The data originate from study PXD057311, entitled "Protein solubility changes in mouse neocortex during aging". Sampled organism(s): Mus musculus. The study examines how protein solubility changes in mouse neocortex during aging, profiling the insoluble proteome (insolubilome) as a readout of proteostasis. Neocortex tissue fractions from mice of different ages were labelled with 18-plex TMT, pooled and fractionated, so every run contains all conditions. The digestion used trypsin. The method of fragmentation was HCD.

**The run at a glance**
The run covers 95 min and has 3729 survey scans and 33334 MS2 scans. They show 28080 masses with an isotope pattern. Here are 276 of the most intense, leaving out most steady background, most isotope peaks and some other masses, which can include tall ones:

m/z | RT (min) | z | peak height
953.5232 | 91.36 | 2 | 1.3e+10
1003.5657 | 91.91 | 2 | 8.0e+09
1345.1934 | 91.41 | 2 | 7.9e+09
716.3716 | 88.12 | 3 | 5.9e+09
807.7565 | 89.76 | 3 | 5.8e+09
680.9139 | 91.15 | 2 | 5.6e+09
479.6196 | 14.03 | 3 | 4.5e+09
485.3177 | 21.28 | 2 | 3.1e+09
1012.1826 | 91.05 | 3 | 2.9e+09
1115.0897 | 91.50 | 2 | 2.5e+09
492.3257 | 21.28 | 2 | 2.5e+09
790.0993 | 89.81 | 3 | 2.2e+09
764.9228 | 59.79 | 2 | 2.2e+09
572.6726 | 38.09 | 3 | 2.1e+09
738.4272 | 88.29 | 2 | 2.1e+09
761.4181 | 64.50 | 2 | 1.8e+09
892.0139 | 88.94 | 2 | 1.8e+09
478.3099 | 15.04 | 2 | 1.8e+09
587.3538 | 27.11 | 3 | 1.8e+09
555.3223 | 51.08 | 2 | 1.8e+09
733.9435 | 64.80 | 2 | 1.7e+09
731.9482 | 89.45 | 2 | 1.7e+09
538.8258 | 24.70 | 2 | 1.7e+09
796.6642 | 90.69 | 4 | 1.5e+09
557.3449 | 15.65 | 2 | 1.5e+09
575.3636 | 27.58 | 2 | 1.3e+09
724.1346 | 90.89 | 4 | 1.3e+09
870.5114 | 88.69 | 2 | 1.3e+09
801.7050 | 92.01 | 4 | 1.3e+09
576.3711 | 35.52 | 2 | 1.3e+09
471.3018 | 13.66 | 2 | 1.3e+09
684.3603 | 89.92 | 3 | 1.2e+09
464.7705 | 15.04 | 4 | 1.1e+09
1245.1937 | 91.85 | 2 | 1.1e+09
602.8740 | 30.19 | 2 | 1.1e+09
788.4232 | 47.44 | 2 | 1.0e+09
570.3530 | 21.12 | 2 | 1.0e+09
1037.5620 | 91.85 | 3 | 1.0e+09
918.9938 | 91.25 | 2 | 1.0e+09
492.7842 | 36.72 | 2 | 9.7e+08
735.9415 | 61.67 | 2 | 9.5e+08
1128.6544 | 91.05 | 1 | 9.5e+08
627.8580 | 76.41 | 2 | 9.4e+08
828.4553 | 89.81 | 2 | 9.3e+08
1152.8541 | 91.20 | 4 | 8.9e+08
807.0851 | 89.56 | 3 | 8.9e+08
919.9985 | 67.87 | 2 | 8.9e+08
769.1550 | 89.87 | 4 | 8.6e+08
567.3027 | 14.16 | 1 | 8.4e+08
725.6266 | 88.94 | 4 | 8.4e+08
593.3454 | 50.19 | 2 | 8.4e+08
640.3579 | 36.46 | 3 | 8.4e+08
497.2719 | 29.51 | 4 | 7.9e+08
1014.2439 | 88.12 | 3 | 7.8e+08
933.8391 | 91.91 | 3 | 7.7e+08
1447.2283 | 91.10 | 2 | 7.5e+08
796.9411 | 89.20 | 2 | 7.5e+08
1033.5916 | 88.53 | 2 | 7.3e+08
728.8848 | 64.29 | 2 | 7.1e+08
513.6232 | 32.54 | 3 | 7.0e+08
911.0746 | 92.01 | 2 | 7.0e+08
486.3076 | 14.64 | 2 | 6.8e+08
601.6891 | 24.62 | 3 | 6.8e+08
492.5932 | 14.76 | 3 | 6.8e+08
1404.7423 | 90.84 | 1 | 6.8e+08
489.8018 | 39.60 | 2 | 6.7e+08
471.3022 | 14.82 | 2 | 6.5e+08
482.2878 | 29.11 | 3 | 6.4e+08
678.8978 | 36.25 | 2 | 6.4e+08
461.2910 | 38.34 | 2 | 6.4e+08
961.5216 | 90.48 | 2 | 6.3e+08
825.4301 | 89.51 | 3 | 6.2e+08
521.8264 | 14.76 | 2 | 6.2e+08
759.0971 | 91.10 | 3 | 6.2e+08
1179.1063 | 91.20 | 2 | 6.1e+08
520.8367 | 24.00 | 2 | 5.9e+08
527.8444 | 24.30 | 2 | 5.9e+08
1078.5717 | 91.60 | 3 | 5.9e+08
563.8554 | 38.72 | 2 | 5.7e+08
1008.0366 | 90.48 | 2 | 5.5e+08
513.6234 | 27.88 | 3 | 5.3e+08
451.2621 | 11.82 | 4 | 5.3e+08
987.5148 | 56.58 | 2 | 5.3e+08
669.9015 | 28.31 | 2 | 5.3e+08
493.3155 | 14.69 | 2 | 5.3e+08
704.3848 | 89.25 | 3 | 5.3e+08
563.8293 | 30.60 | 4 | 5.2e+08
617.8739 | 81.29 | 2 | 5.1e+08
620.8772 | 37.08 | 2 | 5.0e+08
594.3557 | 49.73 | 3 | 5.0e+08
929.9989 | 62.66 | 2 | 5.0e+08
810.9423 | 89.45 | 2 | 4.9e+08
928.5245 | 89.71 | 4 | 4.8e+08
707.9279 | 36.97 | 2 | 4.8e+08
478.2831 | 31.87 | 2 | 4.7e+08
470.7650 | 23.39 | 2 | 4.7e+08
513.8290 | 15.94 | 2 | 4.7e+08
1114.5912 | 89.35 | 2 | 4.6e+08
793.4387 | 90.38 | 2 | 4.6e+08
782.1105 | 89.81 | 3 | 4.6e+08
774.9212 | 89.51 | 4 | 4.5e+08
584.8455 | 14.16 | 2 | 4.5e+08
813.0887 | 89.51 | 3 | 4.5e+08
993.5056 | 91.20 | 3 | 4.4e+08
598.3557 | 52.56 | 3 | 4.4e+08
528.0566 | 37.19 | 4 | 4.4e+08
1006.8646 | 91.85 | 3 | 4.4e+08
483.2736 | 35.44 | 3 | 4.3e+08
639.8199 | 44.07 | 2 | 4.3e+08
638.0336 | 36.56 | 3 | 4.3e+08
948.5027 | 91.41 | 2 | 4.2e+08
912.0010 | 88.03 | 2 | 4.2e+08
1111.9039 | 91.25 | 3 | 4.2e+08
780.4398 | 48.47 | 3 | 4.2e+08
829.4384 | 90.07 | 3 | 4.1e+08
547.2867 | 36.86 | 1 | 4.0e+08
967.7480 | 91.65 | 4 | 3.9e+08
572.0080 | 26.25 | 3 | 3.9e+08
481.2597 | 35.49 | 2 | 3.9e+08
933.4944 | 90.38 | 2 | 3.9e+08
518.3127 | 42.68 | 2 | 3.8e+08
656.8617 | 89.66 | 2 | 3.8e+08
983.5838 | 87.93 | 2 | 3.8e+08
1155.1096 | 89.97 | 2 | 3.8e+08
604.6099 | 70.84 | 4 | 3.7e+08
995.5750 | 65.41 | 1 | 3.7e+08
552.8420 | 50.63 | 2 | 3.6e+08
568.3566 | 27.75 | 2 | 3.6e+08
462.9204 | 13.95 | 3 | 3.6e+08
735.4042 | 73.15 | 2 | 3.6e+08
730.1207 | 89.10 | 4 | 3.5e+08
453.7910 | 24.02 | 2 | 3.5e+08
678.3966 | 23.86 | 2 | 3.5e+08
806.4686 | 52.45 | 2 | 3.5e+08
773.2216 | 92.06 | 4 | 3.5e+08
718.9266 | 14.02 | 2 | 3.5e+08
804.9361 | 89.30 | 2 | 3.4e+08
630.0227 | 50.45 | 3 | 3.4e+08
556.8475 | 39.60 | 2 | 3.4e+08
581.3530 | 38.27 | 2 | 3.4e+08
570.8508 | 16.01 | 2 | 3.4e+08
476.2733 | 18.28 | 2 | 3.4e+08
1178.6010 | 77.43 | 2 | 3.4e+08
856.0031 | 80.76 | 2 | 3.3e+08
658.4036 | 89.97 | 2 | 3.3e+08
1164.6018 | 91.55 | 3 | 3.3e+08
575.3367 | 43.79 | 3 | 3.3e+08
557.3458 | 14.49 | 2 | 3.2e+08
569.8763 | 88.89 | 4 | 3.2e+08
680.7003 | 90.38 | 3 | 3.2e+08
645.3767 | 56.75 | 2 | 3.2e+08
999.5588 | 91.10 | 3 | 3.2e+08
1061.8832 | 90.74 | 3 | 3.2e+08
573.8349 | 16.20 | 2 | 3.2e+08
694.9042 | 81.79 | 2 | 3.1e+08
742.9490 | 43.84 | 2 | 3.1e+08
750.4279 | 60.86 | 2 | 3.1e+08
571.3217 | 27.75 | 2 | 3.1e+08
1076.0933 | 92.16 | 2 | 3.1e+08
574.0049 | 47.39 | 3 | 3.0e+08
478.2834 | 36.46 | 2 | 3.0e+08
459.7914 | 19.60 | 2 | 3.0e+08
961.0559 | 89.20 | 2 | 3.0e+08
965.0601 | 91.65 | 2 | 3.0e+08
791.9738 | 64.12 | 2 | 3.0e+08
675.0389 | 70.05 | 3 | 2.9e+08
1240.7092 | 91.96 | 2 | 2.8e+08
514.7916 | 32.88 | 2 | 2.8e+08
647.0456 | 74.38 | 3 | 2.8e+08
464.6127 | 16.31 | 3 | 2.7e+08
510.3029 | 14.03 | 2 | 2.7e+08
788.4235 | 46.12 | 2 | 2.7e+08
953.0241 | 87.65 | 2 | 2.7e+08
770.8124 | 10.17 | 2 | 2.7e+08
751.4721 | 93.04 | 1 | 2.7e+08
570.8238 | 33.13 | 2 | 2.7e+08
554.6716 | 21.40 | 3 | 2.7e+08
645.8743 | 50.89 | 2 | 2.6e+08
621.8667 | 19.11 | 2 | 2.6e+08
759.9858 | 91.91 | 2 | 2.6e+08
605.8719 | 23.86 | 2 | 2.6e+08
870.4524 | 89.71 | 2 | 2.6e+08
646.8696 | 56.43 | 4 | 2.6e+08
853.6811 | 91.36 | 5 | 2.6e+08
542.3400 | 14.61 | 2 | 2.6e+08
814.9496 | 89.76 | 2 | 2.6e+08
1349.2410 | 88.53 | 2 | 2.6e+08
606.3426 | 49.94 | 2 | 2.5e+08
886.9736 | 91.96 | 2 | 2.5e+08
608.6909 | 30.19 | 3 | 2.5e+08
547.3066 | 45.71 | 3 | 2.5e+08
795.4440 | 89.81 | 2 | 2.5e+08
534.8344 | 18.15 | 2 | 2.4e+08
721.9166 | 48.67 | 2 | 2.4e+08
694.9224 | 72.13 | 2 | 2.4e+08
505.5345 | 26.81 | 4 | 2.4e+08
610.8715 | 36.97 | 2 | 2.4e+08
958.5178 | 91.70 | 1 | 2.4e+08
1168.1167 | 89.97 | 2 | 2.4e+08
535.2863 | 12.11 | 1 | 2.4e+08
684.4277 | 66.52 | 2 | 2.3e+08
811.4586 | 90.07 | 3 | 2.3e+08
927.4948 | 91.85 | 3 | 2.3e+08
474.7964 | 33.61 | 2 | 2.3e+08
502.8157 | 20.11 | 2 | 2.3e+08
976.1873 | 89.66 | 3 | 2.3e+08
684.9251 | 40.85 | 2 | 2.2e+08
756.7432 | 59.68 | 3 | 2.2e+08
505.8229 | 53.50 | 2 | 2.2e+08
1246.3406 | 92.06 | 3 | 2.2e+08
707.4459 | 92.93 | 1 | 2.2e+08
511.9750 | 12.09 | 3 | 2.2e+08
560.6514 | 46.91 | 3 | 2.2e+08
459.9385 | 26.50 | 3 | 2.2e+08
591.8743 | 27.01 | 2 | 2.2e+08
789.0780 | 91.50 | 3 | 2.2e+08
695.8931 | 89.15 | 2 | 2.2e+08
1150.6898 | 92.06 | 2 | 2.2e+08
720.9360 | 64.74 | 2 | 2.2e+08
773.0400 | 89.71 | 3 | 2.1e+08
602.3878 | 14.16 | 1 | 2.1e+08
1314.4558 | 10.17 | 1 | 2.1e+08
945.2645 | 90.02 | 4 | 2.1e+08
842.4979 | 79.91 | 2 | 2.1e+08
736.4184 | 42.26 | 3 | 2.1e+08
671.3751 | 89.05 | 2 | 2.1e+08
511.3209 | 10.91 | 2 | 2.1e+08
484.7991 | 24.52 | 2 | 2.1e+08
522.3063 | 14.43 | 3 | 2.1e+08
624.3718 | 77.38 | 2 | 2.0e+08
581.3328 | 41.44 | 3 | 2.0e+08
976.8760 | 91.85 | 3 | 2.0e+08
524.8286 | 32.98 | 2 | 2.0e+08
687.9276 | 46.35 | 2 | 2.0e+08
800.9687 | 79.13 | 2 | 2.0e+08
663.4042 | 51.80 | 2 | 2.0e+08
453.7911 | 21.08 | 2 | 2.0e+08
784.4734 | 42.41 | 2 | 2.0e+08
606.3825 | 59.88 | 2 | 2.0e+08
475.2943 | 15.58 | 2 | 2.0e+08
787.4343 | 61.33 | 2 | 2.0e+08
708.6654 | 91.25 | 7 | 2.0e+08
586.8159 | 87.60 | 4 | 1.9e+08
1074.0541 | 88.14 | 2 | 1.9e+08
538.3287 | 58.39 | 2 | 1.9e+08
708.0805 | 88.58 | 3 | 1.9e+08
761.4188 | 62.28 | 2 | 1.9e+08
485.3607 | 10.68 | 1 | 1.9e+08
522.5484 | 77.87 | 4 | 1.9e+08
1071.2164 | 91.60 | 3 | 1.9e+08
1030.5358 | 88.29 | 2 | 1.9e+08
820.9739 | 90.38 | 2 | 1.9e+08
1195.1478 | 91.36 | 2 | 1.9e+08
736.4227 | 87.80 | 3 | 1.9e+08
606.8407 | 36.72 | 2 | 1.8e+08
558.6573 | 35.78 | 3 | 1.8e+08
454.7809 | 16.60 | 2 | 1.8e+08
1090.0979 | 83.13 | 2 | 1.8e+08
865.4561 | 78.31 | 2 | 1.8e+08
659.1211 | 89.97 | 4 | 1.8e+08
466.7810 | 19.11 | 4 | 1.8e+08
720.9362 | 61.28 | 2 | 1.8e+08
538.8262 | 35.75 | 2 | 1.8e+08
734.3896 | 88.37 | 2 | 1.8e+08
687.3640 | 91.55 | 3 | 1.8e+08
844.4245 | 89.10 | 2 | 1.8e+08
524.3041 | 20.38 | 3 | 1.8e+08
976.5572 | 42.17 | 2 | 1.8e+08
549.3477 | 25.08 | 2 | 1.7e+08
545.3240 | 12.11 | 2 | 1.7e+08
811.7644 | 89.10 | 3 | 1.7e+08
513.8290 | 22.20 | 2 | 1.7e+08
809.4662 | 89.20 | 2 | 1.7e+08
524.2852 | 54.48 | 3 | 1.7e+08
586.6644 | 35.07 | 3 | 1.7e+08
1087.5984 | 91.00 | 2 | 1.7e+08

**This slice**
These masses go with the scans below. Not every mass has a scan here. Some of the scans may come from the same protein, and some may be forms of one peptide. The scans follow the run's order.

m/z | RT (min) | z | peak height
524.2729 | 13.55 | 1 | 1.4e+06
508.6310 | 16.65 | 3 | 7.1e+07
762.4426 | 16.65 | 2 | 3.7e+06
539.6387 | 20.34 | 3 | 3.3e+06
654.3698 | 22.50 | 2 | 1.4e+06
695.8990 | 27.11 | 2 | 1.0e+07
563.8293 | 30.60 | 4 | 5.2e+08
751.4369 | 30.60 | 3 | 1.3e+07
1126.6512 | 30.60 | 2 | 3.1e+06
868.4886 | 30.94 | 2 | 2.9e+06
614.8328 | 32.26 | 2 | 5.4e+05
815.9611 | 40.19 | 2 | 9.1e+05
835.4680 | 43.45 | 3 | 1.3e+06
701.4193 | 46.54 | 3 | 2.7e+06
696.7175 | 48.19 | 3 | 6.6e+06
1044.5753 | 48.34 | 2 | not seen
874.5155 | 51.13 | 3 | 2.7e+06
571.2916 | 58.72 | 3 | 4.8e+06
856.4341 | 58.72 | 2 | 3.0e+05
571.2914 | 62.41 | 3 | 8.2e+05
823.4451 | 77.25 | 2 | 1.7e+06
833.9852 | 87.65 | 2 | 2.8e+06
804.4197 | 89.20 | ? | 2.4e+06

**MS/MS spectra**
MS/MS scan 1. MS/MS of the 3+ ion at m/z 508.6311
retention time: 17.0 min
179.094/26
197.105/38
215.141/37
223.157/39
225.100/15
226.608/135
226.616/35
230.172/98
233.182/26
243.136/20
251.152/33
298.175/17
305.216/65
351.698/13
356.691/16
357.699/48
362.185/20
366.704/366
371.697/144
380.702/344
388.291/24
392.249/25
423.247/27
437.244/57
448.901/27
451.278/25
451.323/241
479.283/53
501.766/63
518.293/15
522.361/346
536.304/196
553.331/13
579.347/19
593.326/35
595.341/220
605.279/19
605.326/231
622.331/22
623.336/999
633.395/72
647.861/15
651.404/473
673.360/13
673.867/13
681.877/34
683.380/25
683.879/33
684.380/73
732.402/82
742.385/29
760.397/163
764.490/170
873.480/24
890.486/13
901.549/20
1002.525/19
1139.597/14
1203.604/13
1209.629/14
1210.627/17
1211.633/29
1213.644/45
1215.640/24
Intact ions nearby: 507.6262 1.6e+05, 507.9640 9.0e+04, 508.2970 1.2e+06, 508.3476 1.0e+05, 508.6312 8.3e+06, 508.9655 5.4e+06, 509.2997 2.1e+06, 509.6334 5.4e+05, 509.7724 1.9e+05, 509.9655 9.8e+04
Peptide: (tmtpro)-SSGSHLEAK(tmtpro) - almost certain
From: Voltage-gated monoatomic cation channel TMEM109 (Tmem109, Q3UBX0)
Assignments:
197.105 → internal-SH-CO
215.141 → internal-LE-CO
223.157 → internal-HL-CO
225.100 → internal-SH
243.136 → internal-LE
251.152 → internal-HL
305.216 → whole tag
371.697 → b5-H2O^2+
380.702 → b5^2+
392.249 → b1
437.244 → b6^2+
451.278 → y5^2+
451.323 → y1
479.283 → b2
501.766 → b7^2+
518.293 → b3-H2O
522.361 → y2
536.304 → b3
595.341 → a4
605.326 → b4-H2O
623.336 → b4
633.395 → y3-H2O
651.404 → y3
732.402 → a5
742.385 → b5-H2O
760.397 → b5
764.490 → y4
873.480 → b6
901.549 → y5
1002.525 → b7

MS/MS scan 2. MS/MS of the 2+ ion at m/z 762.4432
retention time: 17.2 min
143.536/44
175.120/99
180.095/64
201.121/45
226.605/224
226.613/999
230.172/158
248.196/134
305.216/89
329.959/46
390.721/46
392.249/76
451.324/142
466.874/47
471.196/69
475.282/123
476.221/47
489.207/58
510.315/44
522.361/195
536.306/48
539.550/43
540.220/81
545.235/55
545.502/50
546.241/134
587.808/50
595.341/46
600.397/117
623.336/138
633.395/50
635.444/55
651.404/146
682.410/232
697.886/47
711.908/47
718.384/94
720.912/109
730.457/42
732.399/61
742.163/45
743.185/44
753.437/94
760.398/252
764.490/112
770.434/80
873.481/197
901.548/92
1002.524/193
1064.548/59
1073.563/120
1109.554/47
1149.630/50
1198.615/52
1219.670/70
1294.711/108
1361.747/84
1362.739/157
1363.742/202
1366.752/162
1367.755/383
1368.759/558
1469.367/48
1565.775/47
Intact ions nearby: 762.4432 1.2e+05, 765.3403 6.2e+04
The same neutral mass as scan 1, in a different charge state and at about the same time. The peaks in common include scan 1's b5, b6, b7, y1, y2, y3, y4 and y5.
Peptide: (tmtpro)-SSGSHLEAK(tmtpro) - almost certain
From: Voltage-gated monoatomic cation channel TMEM109 (Tmem109, Q3UBX0)
Assignments:
305.216 → whole tag
392.249 → b1
451.324 → y1
522.361 → y2
536.306 → b3
595.341 → a4
623.336 → b4
633.395 → y3-H2O
651.404 → y3
732.399 → a5
753.437 → prec-H2O^2+
760.398 → b5
764.490 → y4
873.481 → b6
901.548 → y5
1002.524 → b7
1073.563 → b8

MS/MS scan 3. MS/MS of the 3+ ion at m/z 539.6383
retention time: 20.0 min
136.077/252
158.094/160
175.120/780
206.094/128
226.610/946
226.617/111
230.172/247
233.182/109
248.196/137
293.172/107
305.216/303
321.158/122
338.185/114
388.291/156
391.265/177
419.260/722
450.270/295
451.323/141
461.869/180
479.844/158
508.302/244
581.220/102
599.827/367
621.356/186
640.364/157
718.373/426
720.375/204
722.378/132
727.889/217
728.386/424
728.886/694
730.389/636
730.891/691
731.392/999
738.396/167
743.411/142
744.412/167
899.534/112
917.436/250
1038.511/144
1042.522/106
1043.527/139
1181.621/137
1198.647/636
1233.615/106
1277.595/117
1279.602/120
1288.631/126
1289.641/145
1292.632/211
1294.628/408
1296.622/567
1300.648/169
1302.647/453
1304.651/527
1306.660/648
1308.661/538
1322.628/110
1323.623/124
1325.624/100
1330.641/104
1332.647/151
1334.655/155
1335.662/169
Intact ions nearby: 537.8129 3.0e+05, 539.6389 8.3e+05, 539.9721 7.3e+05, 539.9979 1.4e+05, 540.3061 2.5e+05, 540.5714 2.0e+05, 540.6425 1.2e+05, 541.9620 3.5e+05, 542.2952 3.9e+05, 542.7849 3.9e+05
Peptide: (tmtpro)-NPSDEK(tmtpro)YR - almost certain
From: Peptide-N(4)-(N-acetyl-beta-glucosaminyl)asparagine amidase (Ngly1, Q9JI78)
Assignments:
136.077 → imm. Y
158.094 → y1-NH3
175.120 → y1
305.216 → whole tag
321.158 → y2-NH3
338.185 → y2
391.265 → a1
419.260 → b1
450.270 → y4^2+
599.827 → y7^2+
640.364 → b6^2+
718.373 → b4
899.534 → y4
1181.621 → y7-NH3
1198.647 → y7

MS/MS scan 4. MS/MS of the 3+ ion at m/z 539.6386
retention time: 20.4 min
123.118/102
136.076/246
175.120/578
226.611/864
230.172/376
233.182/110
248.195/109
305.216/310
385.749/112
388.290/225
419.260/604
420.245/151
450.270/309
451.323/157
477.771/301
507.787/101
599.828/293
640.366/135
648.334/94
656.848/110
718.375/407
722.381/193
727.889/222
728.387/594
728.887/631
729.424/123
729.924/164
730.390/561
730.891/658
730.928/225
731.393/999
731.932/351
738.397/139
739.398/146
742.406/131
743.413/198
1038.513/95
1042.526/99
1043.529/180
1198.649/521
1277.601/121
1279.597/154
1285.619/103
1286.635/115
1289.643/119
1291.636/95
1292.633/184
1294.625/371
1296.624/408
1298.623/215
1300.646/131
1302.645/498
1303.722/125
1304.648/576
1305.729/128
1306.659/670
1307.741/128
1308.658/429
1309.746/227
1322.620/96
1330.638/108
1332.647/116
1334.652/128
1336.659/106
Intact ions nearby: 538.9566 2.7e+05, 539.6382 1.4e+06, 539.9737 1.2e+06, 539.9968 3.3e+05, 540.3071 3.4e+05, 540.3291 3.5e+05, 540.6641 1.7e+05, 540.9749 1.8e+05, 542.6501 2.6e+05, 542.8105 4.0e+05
Same precursor as scan 3 and at about the same time. The peaks in common include scan 3's b1, b4, b6^2+, y1, y4^2+, y7 and y7^2+.
Peptide: (tmtpro)-NPSDEK(tmtpro)YR - almost certain
From: Peptide-N(4)-(N-acetyl-beta-glucosaminyl)asparagine amidase (Ngly1, Q9JI78)
Assignments:
136.076 → imm. Y
175.120 → y1
305.216 → whole tag
385.749 → y3^2+
419.260 → b1
450.270 → y4^2+
507.787 → y5^2+
599.828 → y7^2+
640.366 → b6^2+
718.375 → b4
1198.649 → y7

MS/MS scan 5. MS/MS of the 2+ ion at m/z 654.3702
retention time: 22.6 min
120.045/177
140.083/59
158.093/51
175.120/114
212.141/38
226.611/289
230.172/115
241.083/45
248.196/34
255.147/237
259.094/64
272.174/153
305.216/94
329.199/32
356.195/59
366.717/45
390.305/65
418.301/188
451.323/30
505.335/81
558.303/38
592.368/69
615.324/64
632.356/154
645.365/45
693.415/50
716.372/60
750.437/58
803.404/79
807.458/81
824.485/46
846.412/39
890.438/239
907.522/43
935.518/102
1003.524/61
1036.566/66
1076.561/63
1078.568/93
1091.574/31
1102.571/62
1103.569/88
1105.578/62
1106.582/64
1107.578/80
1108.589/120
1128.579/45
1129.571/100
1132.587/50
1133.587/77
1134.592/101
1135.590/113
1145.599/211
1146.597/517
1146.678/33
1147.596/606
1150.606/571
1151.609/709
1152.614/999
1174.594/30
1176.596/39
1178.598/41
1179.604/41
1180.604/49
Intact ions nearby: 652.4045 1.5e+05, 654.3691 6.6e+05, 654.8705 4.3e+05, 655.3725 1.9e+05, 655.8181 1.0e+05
Peptide: (tmtpro)-LSSTGGQTPR - almost certain
From: Protein IWS1 homolog (Iws1, Q8C1D8)
Assignments:
158.093 → y1-NH3
175.120 → y1
255.147 → y2-NH3
272.174 → y2
305.216 → whole tag
356.195 → y3-NH3
390.305 → a1
418.301 → b1
505.335 → b2
558.303 → y5
592.368 → b3
615.324 → y6
645.365 → prec-H2O^2+
693.415 → b4
716.372 → y7
750.437 → b5
803.404 → y8
807.458 → b6
890.438 → y9
907.522 → a7
935.518 → b7
1036.566 → b8

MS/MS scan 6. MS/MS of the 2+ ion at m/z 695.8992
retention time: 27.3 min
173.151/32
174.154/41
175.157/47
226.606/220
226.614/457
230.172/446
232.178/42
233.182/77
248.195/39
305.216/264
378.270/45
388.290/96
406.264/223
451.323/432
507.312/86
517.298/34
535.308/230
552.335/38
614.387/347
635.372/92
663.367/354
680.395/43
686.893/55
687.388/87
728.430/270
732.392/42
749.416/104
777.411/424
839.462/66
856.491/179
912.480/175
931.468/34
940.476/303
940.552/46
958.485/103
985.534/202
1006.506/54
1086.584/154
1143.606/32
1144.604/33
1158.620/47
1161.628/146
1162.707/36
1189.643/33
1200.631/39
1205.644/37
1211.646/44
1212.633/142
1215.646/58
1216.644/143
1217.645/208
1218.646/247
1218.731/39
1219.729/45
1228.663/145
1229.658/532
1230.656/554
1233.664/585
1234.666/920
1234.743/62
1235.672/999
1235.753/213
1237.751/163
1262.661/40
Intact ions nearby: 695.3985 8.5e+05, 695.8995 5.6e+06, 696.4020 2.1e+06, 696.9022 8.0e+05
Peptide: (tmtpro)-TAYANDK(tmtpro) - more likely than not
From: Advillin (Avil, O88398), if the peptide is right
Assignments:
305.216 → whole tag
378.270 → a1
406.264 → b1
451.323 → y1
663.367 → y3-NH3
680.395 → y3
686.893 → prec-H2O^2+
687.388 → prec-NH3^2+
912.480 → a6
940.476 → b6
985.534 → y6

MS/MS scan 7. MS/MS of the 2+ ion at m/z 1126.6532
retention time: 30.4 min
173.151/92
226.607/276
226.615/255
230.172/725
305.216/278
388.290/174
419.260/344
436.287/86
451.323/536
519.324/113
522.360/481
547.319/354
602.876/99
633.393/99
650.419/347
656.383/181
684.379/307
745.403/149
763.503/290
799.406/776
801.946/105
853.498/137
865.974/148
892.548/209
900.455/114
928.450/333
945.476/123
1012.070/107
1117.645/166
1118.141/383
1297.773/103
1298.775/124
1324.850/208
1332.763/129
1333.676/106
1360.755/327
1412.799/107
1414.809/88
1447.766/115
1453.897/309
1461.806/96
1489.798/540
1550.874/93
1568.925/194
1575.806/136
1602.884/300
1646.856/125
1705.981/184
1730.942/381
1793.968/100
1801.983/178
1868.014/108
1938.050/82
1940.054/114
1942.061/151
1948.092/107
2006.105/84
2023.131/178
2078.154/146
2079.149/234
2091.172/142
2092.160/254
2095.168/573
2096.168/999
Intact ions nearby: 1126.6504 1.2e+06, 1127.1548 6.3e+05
Peptide: (tmtpro)-NQHDEK(tmtpro)ELQAK(tmtpro) - almost certain
From: Microtubule-associated protein 2 (Map2, P20357)
Assignments:
305.216 → whole tag
419.260 → b1
451.323 → y1
519.324 → a2
522.360 → y2
547.319 → b2
633.393 → y3-NH3
650.419 → y3
656.383 → a3
684.379 → b3
745.403 → b7^2+
763.503 → y4
799.406 → b4
801.946 → b8^2+
853.498 → y9^2+
865.974 → b9^2+
892.548 → y5
900.455 → a5
928.450 → b5
1117.645 → prec-H2O^2+
1118.141 → prec-NH3^2+
1324.850 → y6
1332.763 → a6
1360.755 → b6
1453.897 → y7
1461.806 → a7
1489.798 → b7
1568.925 → y8
1602.884 → b8
1705.981 → y9
1730.942 → b9
1801.983 → b10

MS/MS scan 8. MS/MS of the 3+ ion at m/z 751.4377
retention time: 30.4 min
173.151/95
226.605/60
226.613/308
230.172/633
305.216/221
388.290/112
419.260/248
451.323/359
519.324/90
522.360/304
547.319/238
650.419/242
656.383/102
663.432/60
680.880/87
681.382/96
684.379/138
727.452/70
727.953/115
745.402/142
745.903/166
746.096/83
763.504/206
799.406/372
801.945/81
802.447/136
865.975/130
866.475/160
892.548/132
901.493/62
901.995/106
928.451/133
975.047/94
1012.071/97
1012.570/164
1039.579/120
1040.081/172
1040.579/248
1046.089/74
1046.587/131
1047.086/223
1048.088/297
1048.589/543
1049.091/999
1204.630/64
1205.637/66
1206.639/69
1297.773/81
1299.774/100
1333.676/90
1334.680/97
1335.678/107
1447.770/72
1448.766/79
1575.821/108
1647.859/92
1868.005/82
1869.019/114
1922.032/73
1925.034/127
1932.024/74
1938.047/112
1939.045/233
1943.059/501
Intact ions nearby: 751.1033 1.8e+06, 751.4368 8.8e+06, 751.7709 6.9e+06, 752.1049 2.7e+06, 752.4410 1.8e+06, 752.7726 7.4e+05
Same neutral mass as scan 7, at another charge and at about the same time. Shared peaks include scan 7's b7^2+, b8^2+, b9^2+, y1, y2, y3, y4 and y5.
Peptide: (tmtpro)-NQHDEK(tmtpro)ELQAK(tmtpro) - almost certain
From: Microtubule-associated protein 2 (Map2, P20357)
Assignments:
305.216 → whole tag
419.260 → b1
451.323 → y1
519.324 → a2
522.360 → y2
547.319 → b2
650.419 → y3
656.383 → a3
680.880 → b6^2+
681.382 → b6^2+ iso1
684.379 → b3
727.452 → y7^2+
727.953 → y7^2+ iso1
745.402 → b7^2+
745.903 → b7^2+ iso1
763.504 → y4
799.406 → b4
801.945 → b8^2+
802.447 → b8^2+ iso1
865.975 → b9^2+
866.475 → b9^2+ iso1
892.548 → y5
901.493 → b10^2+
901.995 → b10^2+ iso1
928.451 → b5

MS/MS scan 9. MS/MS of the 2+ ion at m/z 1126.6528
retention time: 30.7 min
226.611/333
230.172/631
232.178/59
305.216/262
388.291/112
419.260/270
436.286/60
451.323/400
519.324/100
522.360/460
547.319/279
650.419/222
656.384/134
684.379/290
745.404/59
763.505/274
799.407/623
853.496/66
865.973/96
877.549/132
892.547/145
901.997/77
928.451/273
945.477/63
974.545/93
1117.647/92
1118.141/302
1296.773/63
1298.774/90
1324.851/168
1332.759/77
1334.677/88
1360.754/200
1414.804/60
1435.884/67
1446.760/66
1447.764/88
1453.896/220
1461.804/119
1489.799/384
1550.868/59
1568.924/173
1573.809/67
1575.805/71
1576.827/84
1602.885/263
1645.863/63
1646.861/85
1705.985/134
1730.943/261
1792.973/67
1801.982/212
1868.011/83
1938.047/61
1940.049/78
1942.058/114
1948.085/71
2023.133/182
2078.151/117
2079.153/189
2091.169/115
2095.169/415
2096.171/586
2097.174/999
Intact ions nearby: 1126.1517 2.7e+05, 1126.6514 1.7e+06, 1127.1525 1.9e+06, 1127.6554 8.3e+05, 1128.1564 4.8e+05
Same neutral mass as scan 8, at another charge and at about the same time. The peaks in common include that scan's b5, b7^2+, b9^2+, y1, y2, y3, y4 and y5.
Peptide: (tmtpro)-NQHDEK(tmtpro)ELQAK(tmtpro) - almost certain
From: Microtubule-associated protein 2 (Map2, P20357)
Assignments:
305.216 → whole tag
419.260 → b1
451.323 → y1
519.324 → a2
522.360 → y2
547.319 → b2
650.419 → y3
656.384 → a3
684.379 → b3
745.404 → b7^2+
763.505 → y4
799.407 → b4
853.496 → y9^2+
865.973 → b9^2+
892.547 → y5
928.451 → b5
1117.647 → prec-H2O^2+
1118.141 → prec-NH3^2+
1324.851 → y6
1332.759 → a6
1360.754 → b6
1435.884 → y7-H2O
1453.896 → y7
1461.804 → a7
1489.799 → b7
1568.924 → y8
1602.885 → b8
1705.985 → y9
1730.943 → b9
1801.982 → b10

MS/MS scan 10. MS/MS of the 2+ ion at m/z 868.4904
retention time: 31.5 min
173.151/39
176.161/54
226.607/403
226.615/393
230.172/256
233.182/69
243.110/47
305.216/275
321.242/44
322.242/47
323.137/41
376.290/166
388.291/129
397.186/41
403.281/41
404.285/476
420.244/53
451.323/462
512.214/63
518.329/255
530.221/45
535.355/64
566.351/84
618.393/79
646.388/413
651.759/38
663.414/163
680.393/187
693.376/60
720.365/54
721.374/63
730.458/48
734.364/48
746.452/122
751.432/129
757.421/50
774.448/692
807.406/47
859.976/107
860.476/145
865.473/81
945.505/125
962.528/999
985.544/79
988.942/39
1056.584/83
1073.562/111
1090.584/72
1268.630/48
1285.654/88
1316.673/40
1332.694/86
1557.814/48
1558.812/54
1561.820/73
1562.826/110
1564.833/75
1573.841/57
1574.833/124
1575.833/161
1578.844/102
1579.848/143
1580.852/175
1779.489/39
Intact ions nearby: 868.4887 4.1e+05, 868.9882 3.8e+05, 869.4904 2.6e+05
Peptide: (tmtpro)-VNQQPNANDK(tmtpro) - almost certain
From: Ubiquitin carboxyl-terminal hydrolase 14 (Usp14, Q9JMA1)
Assignments:
243.110 → internal-NQ
305.216 → whole tag
376.290 → a1
397.186 → internal-PNAN
404.285 → b1
451.323 → y1
512.214 → internal-PNAND
518.329 → b2
566.351 → y2
618.393 → a3
646.388 → b3
680.393 → y3
746.452 → a4
751.432 → y4
757.421 → b4-NH3
774.448 → b4
859.976 → prec-NH3^2+
860.476 → prec-NH3^2+ iso1
865.473 → y5
945.505 → y6-NH3
962.528 → y6
985.544 → b6
1056.584 → b7
1073.562 → y7-NH3
1090.584 → y7
1268.630 → b9-NH3
1285.654 → b9
1332.694 → y9

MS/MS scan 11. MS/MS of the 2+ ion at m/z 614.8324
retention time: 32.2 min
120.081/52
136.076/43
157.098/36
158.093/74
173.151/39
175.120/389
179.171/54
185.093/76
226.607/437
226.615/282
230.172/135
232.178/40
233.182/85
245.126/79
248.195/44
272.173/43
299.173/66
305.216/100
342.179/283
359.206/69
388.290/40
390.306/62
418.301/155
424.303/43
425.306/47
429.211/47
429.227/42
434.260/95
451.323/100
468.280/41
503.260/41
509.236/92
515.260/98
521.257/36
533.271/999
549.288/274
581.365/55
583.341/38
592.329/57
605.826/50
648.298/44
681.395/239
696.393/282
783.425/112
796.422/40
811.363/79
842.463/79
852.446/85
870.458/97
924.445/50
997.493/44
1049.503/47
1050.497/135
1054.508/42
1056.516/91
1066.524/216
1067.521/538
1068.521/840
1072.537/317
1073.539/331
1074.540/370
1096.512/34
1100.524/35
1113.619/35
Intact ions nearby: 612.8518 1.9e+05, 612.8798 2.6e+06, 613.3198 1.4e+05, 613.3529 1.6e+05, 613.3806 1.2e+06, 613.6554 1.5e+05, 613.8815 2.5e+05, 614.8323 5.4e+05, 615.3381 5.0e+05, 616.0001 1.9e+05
Peptide: (tmtpro)-LYDSSPSR - almost certain
From: Probable ribonuclease ZC3H12C (Zc3h12c, Q5DTV4)
Assignments:
136.076 → imm. Y
158.093 → y1-NH3
175.120 → y1
245.126 → y2-NH3
305.216 → whole tag
342.179 → y3-NH3
359.206 → y3
390.306 → a1
418.301 → b1
429.211 → y4-NH3
515.260 → y5-H2O
533.271 → y5
581.365 → b2
605.826 → prec-H2O^2+
648.298 → y6
696.393 → b3
783.425 → b4
811.363 → y7
842.463 → a5
852.446 → b5-H2O
870.458 → b5

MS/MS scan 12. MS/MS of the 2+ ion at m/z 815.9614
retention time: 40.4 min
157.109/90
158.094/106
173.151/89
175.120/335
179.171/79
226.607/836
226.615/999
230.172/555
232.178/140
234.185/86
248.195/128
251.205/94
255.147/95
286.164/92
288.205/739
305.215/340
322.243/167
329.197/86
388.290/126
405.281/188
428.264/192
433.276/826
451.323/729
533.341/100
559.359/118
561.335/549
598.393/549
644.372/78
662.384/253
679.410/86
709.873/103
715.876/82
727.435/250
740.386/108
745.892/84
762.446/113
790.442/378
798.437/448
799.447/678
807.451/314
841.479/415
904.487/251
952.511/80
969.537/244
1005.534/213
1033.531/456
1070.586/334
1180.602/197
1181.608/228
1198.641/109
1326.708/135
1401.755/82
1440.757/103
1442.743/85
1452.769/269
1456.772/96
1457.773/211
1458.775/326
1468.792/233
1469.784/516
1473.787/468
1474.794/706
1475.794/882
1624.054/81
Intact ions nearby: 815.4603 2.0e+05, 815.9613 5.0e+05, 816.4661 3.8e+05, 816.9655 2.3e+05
Peptide: (tmtpro)-QQTQNEFK(tmtpro) - almost certain
From: Selenocysteine insertion sequence-binding protein 2 (Secisbp2, Q3U1C4)
Assignments:
305.215 → whole tag
405.281 → a1
433.276 → b1
451.323 → y1
533.341 → a2
561.335 → b2
598.393 → y2
644.372 → b3-H2O
662.384 → b3
727.435 → y3
762.446 → a4
790.442 → b4
807.451 → prec-NH3^2+
841.479 → y4
904.487 → b5
952.511 → y5-NH3
969.537 → y5
1005.534 → a6
1033.531 → b6
1070.586 → y6
1180.602 → b7
1181.608 → b7 iso1
1198.641 → y7

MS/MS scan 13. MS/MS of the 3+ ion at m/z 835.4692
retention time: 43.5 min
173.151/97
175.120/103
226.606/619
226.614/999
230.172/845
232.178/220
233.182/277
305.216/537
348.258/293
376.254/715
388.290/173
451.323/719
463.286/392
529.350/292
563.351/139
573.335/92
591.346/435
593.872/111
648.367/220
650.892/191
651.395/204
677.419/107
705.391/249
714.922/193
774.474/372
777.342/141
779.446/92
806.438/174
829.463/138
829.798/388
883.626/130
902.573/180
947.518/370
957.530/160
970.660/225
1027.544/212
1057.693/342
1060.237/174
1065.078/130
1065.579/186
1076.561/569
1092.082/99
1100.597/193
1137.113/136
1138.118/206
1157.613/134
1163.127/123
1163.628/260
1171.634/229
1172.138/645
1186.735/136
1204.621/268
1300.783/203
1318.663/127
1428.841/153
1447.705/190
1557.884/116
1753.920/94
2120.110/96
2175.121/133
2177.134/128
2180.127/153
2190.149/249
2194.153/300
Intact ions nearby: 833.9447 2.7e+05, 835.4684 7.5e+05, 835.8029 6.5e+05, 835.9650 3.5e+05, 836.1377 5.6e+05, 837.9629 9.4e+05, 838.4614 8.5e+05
Peptide: (tmtpro)-ASQGGELEQNESSK(tmtpro)K(tmtpro) - almost certain
From: Selenocysteine insertion sequence-binding protein 2 (Secisbp2, Q3U1C4)
Assignments:
305.216 → whole tag
348.258 → a1
376.254 → b1
451.323 → y1
463.286 → b2
529.350 → y4^2+
563.351 → a3
573.335 → b3-H2O
591.346 → b3
593.872 → y5^2+
648.367 → b4
650.892 → y6^2+
651.395 → y6^2+ iso1
705.391 → b5
714.922 → y7^2+
779.446 → y8^2+
829.463 → prec-H2O^3+
829.798 → prec-NH3^3+
883.626 → y2
947.518 → b7
957.530 → y12^2+
970.660 → y3
1027.544 → b14^2+
1057.693 → y4
1065.078 → y14^2+
1065.579 → y14^2+ iso1
1076.561 → b8
1186.735 → y5
1204.621 → b9
1300.783 → y6
1318.663 → b10
1428.841 → y7
1447.705 → b11
1557.884 → y8

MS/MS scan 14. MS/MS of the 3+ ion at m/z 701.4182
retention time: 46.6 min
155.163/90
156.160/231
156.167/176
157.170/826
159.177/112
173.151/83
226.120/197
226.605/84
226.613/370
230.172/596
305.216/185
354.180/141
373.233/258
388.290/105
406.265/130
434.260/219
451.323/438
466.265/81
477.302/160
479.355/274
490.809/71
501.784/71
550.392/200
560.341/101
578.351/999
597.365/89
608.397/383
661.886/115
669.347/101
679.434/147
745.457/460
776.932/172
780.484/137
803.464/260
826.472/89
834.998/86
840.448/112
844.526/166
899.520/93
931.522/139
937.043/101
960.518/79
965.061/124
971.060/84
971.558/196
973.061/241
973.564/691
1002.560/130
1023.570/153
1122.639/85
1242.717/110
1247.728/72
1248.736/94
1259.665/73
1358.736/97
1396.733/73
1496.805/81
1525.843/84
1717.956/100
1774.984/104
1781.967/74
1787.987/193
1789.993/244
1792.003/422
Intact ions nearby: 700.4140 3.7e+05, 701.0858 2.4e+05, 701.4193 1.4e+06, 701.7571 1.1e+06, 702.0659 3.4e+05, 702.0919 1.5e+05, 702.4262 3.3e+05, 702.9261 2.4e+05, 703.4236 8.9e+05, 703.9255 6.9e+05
Peptide: (tmtpro)-EGGK(tmtpro)VNETEVK(tmtpro) - almost certain
From: Microtubule-associated protein 2 (Map2, P20357)
Assignments:
305.216 → whole tag
406.265 → a1
434.260 → b1
451.323 → y1
490.809 → b4^2+
550.392 → y2
597.365 → b6^2+
661.886 → b7^2+
679.434 → y3
776.932 → b9^2+
780.484 → y4
826.472 → b10^2+
834.998 → y10^2+
1023.570 → y6
1122.639 → y7

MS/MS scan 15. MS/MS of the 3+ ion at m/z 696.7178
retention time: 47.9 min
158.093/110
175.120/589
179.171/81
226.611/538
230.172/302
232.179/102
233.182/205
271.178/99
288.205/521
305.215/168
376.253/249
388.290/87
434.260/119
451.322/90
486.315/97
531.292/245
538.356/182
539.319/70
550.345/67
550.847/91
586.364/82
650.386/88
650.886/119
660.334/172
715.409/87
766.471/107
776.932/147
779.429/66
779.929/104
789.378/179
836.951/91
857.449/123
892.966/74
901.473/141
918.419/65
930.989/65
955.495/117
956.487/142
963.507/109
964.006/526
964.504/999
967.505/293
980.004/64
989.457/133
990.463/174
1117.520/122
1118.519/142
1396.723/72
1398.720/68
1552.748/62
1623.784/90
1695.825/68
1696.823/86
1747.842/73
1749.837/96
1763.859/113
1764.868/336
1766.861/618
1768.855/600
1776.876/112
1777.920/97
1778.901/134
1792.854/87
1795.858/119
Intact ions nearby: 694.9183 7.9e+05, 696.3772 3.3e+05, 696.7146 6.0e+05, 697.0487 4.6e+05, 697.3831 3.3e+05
Peptide: (tmtpro)-AYK(tmtpro)QAEEENELR - almost certain
From: Formin-like protein 2 (Fmnl2, A2APV2)
Assignments:
158.093 → y1-NH3
175.120 → y1
271.178 → y2-NH3
288.205 → y2
305.215 → whole tag
376.253 → b1
486.315 → b3^2+
531.292 → y4
539.319 → b2
550.345 → b4^2+
550.847 → b4^2+ iso1
650.386 → b6^2+
650.886 → b6^2+ iso1
660.334 → y5
779.429 → b8^2+
779.929 → b8^2+ iso1
789.378 → y6
918.419 → y7
989.457 → y8
1117.520 → y9
1118.519 → y9 iso1

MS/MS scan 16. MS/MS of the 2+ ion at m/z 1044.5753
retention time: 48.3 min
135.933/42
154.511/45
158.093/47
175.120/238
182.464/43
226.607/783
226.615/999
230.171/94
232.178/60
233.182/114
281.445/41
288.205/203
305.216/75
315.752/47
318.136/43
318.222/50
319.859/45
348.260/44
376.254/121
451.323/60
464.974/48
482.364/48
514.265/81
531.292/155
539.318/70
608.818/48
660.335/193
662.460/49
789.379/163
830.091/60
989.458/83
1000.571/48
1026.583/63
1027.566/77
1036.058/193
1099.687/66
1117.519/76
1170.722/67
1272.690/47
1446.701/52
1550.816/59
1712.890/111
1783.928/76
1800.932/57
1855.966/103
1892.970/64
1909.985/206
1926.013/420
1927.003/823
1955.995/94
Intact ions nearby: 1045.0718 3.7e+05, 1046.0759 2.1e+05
The same neutral mass as scan 15, at another charge and at about the same time. Recurring here: that scan's b2, y1, y2, y4, y5, y6, y8 and y9.
Peptide: (tmtpro)-AYK(tmtpro)QAEEENELR - almost certain
From: Formin-like protein 2 (Fmnl2, A2APV2)
Assignments:
158.093 → y1-NH3
175.120 → y1
288.205 → y2
305.216 → whole tag
348.260 → a1
376.254 → b1
514.265 → y4-NH3
531.292 → y4
539.318 → b2
660.335 → y5
789.379 → y6
989.458 → y8
1036.058 → prec-NH3^2+
1099.687 → b4
1117.519 → y9
1170.722 → b5
1712.890 → y11
1800.932 → b10

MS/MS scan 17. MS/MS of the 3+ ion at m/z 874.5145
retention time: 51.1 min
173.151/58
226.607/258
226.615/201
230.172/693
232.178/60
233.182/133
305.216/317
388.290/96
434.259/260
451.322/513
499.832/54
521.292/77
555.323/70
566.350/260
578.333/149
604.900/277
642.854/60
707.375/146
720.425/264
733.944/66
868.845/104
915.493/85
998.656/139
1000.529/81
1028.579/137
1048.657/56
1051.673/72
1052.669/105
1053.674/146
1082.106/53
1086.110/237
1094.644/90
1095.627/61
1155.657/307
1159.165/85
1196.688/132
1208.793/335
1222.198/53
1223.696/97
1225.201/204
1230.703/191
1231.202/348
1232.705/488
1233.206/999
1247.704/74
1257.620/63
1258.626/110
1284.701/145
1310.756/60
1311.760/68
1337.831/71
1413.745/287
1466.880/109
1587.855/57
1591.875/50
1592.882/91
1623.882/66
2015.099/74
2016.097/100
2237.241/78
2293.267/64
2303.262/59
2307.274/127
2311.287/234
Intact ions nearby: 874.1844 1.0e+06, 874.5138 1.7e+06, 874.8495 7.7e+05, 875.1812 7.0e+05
Peptide: (tmtpro)-ESSK(tmtpro)DEEPLK(tmtpro)DK(tmtpro) - almost certain
From: Microtubule-associated protein 2 (Map2, P20357)
Assignments:
305.216 → whole tag
434.259 → b1
451.322 → y1
499.832 → y3^2+
521.292 → b2
566.350 → y2
578.333 → b5^2+
604.900 → y5^2+
642.854 → b6^2+
707.375 → b7^2+
733.944 → y7^2+
868.845 → prec-NH3^3+
998.656 → y3
1086.110 → b11^2+
1094.644 → y11^2+
1155.657 → b5
1208.793 → y5
1284.701 → b6
1337.831 → y6
1413.745 → b7
1466.880 → y7
1623.882 → b9

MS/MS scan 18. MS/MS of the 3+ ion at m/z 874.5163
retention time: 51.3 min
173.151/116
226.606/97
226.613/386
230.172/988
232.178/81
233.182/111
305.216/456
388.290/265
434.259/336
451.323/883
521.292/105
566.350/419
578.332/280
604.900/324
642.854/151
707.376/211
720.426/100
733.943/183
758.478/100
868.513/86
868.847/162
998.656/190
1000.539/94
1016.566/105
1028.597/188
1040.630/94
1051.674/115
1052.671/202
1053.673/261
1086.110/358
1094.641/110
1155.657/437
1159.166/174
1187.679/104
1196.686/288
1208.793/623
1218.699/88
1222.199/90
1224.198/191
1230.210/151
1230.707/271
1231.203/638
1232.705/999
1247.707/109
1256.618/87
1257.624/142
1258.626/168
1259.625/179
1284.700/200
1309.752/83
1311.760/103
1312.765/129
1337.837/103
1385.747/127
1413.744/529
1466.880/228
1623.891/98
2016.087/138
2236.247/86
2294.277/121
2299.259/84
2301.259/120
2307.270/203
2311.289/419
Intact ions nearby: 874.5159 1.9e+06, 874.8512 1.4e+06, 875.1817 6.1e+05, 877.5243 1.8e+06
The same precursor as scan 17 and at about the same time. Recurring here: scan 17's y2, y3, y5, y5^2+, y6, y7, y7^2+ and y11^2+.
Peptide: (tmtpro)-ESSK(tmtpro)DEEPLK(tmtpro)DK(tmtpro) - almost certain
From: Microtubule-associated protein 2 (Map2, P20357)
Assignments:
305.216 → whole tag
434.259 → b1
451.323 → y1
521.292 → b2
566.350 → y2
578.332 → b5^2+
604.900 → y5^2+
642.854 → b6^2+
707.376 → b7^2+
733.943 → y7^2+
758.478 → internal-PLK(tmtpro)D
868.513 → prec-H2O^3+
868.847 → prec-NH3^3+
998.656 → y3
1028.597 → b10^2+
1040.630 → b4
1086.110 → b11^2+
1094.641 → y11^2+
1155.657 → b5
1208.793 → y5
1284.700 → b6
1337.837 → y6
1385.747 → a7
1413.744 → b7
1466.880 → y7
1623.891 → b9

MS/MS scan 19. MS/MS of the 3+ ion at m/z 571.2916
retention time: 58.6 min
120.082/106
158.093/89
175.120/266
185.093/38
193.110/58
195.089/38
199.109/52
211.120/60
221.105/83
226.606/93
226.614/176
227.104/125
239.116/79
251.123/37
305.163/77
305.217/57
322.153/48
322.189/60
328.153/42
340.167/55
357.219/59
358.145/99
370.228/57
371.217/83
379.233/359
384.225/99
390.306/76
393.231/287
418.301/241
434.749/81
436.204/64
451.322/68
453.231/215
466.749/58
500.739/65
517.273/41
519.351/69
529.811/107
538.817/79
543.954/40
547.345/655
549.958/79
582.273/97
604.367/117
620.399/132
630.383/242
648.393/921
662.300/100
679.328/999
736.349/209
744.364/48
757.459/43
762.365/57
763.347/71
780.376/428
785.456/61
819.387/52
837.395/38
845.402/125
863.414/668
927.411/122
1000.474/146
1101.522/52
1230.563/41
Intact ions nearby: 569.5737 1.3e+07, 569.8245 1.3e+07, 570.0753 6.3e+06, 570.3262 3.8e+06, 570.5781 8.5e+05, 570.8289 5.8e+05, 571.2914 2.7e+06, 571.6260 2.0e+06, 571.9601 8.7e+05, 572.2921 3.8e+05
Peptide: (tmtpro)-LETHM(ox)TPEMFR - almost certain
From: ATP-dependent RNA helicase A (Dhx9, O70133)
Assignments:
120.082 → imm. F
158.093 → y1-NH3
175.120 → y1
199.109 → internal-TP
211.120 → internal-TH-CO
221.105 → internal-TH-H2O
227.104 → internal-PE
239.116 → internal-TH
305.163 → y2-NH3
305.217 → whole tag
322.189 → y2
328.153 → internal-TPE
340.167 → y5^2+
358.145 → internal-PEM
384.225 → b4-H2O^2+
390.306 → a1
393.231 → b4^2+
418.301 → b1
436.204 → y3-NH3
453.231 → y3
466.749 → b5^2+
517.273 → b6^2+
519.351 → a2
547.345 → b2
549.958 → prec-CH4SO^3+
582.273 → y4
620.399 → a3
630.383 → b3-H2O
648.393 → b3
662.300 → y5-NH3
679.328 → y5
757.459 → a4
762.365 → y6-H2O
763.347 → y6-NH3
780.376 → y6
785.456 → b4
863.414 → y7-CH4SO
927.411 → y7
1000.474 → y8-CH4SO
1101.522 → y9-CH4SO
1230.563 → y10-CH4SO

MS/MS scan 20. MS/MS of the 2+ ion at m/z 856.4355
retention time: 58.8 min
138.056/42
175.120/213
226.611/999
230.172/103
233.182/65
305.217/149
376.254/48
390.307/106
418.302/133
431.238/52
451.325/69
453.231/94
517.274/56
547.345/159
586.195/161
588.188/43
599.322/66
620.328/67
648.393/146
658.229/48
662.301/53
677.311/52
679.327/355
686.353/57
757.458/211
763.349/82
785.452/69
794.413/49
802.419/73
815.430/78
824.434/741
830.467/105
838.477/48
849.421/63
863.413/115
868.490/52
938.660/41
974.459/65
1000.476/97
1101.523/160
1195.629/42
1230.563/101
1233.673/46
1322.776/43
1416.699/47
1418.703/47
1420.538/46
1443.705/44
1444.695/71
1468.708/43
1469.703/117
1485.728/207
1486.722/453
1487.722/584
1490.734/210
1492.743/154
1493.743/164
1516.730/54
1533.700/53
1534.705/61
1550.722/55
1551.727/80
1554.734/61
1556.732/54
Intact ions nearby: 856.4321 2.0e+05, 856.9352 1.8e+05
The same neutral mass as scan 19, at another charge and at about the same time. The peaks in common include scan 19's b1, b2, b3, b4, b6^2+, y1, y3 and y5.
Peptide: (tmtpro)-LETHM(ox)TPEMFR - almost certain
From: ATP-dependent RNA helicase A (Dhx9, O70133)
Assignments:
175.120 → y1
305.217 → whole tag
390.307 → a1
418.302 → b1
453.231 → y3
517.274 → b6^2+
547.345 → b2
648.393 → b3
662.301 → y5-NH3
679.327 → y5
757.458 → a4
763.349 → y6-NH3
785.452 → b4
824.434 → prec-CH4SO^2+
863.413 → y7-CH4SO
868.490 → b5-CH4SO
1000.476 → y8-CH4SO
1101.523 → y9-CH4SO
1195.629 → b8-CH4SO
1230.563 → y10-CH4SO

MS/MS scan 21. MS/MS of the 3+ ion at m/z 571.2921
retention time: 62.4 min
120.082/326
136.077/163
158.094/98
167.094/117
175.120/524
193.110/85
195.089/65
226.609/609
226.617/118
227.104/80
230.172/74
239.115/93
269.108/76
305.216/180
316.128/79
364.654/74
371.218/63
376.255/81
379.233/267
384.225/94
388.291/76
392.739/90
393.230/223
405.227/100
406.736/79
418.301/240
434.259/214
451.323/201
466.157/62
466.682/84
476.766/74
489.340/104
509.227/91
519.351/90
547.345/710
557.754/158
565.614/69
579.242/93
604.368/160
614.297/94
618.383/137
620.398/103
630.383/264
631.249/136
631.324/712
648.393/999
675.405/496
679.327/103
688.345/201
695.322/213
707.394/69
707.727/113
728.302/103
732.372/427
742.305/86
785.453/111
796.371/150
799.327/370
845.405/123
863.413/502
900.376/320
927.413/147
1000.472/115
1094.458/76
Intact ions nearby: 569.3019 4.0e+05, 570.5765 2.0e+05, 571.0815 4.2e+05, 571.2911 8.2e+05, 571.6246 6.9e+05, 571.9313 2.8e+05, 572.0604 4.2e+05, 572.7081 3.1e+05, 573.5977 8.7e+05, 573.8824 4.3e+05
Same precursor as scan 19, but 4 min later. A modification may sit on another residue here, which would move the fragments between the two sites. Recurring here: scan 19's b1, b2, b3, b4, b4^2+, y1 and y7.
Peptide: (tmtpro)-LETHMTPEM(ox)FR - almost certain
From: ATP-dependent RNA helicase A (Dhx9, O70133)
Assignments:
120.082 → imm. F
158.094 → y1-NH3
175.120 → y1
305.216 → whole tag
384.225 → b4-H2O^2+
393.230 → b4^2+
405.227 → y3-CH4SO
418.301 → b1
519.351 → a2
547.345 → b2
565.614 → prec-NH3^3+
620.398 → a3
630.383 → b3-H2O
631.324 → y5-CH4SO
648.393 → b3
695.322 → y5
732.372 → y6-CH4SO
785.453 → b4
796.371 → y6
863.413 → y7-CH4SO
927.413 → y7
1000.472 → y8-CH4SO

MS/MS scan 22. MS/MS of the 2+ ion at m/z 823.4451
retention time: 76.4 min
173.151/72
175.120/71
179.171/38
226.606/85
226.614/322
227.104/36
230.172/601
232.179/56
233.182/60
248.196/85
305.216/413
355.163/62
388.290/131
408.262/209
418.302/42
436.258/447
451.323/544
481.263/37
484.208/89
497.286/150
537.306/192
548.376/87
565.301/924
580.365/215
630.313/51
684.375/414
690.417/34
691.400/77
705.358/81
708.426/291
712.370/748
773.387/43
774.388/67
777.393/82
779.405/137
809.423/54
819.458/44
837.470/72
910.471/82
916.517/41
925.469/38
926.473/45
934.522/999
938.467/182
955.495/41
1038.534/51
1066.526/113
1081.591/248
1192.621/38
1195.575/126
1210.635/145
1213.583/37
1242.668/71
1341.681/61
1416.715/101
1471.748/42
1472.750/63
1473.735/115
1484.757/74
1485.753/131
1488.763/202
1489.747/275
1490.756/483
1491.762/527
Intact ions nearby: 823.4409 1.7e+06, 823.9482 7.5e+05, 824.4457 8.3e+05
Peptide: (tmtpro)-MEFPEQEK(tmtpro) - almost certain
From: Microtubule-associated protein 2 (Map2, P20357)
Assignments:
227.104 → internal-PE
305.216 → whole tag
355.163 → internal-PEQ
408.262 → a1
436.258 → b1
451.323 → y1
484.208 → internal-PEQE
537.306 → a2
565.301 → b2
580.365 → y2
684.375 → a3
690.417 → y3-H2O
691.400 → y3-NH3
708.426 → y3
712.370 → b3
809.423 → b4
819.458 → y4-H2O
837.470 → y4
910.471 → a5
916.517 → y5-H2O
934.522 → y5
938.467 → b5
1038.534 → a6
1066.526 → b6
1081.591 → y6
1192.621 → y7-H2O
1195.575 → b7
1210.635 → y7

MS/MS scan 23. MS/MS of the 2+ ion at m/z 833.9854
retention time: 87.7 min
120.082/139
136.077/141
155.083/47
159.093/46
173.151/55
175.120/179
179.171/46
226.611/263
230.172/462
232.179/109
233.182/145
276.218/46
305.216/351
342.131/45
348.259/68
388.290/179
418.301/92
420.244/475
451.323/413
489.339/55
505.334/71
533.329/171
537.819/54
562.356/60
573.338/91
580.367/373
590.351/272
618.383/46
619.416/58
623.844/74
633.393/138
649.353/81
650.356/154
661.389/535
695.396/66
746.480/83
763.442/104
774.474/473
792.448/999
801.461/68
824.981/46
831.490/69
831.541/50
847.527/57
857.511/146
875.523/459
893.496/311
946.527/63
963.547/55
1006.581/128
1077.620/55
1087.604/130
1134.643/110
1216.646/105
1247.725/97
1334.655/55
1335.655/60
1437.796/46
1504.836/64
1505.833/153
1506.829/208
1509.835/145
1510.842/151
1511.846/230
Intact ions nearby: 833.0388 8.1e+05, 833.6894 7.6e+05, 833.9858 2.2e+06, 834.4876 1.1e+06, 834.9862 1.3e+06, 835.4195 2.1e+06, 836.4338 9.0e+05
Peptide: (tmtpro)-DLGALTPDEK(tmtpro) - almost certain
From: Putative ATP-dependent RNA helicase DHX57 (Dhx57, Q6P5D3)
Assignments:
305.216 → whole tag
342.131 → internal-PDE
420.244 → b1
451.323 → y1
505.334 → a2
533.329 → b2
562.356 → a3
580.367 → y2
590.351 → b3
633.393 → a4
661.389 → b4
695.396 → y3
746.480 → a5
774.474 → b5
792.448 → y4
824.981 → prec-H2O^2+
847.527 → a6
857.511 → b6-H2O
875.523 → b6
893.496 → y5
1006.581 → y6
1077.620 → y7
1087.604 → b8
1134.643 → y8
1216.646 → b9
1247.725 → y9

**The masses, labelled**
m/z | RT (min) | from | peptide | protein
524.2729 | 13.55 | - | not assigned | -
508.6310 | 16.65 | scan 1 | (tmtpro)-SSGSHLEAK(tmtpro) | Tmem109
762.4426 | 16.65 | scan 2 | (tmtpro)-SSGSHLEAK(tmtpro) | Tmem109
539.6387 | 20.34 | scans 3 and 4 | (tmtpro)-NPSDEK(tmtpro)YR | Ngly1
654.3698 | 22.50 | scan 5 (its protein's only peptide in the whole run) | (tmtpro)-LSSTGGQTPR | Iws1 (rests on one peptide)
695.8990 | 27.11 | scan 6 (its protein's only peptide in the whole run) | (tmtpro)-TAYANDK(tmtpro) (uncertain) | Avil, if the peptide is right (rests on one peptide)
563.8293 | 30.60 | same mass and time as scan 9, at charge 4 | (tmtpro)-NQHDEK(tmtpro)ELQAK(tmtpro) | Map2
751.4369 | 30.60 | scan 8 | (tmtpro)-NQHDEK(tmtpro)ELQAK(tmtpro) | Map2
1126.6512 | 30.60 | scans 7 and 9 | (tmtpro)-NQHDEK(tmtpro)ELQAK(tmtpro) | Map2
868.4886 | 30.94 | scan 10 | (tmtpro)-VNQQPNANDK(tmtpro) | Usp14
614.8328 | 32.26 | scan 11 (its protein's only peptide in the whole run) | (tmtpro)-LYDSSPSR | Zc3h12c (rests on one peptide)
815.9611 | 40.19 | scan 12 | (tmtpro)-QQTQNEFK(tmtpro) | Secisbp2
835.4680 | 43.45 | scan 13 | (tmtpro)-ASQGGELEQNESSK(tmtpro)K(tmtpro) | Secisbp2
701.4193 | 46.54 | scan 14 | (tmtpro)-EGGK(tmtpro)VNETEVK(tmtpro) | Map2
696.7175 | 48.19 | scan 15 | (tmtpro)-AYK(tmtpro)QAEEENELR | Fmnl2
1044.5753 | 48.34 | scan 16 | (tmtpro)-AYK(tmtpro)QAEEENELR | Fmnl2
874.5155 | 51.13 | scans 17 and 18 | (tmtpro)-ESSK(tmtpro)DEEPLK(tmtpro)DK(tmtpro) | Map2
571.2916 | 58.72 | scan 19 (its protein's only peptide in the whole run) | (tmtpro)-LETHM(ox)TPEMFR | Dhx9 (rests on one peptide)
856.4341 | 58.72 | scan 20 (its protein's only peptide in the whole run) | (tmtpro)-LETHM(ox)TPEMFR | Dhx9 (rests on one peptide)
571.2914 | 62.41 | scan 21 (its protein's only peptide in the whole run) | (tmtpro)-LETHMTPEM(ox)FR | Dhx9 (rests on one peptide)
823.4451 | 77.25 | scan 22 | (tmtpro)-MEFPEQEK(tmtpro) | Map2
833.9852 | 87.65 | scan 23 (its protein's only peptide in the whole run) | (tmtpro)-DLGALTPDEK(tmtpro) | Dhx57 (rests on one peptide)
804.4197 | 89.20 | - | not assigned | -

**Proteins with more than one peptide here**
- Scans 7, 8, 9, 14, 17, 18 and 22: 4 peptides of Microtubule-associated protein 2 (Map2, P20357). These scans cover residues 159-166, 363-374, 611-621 and 1107-1117 of its 1828 residues.
- Scans 12 and 13: 2 peptides of Selenocysteine insertion sequence-binding protein 2 (Secisbp2, Q3U1C4). These scans cover residues 366-380 and 431-438 of its 858 residues.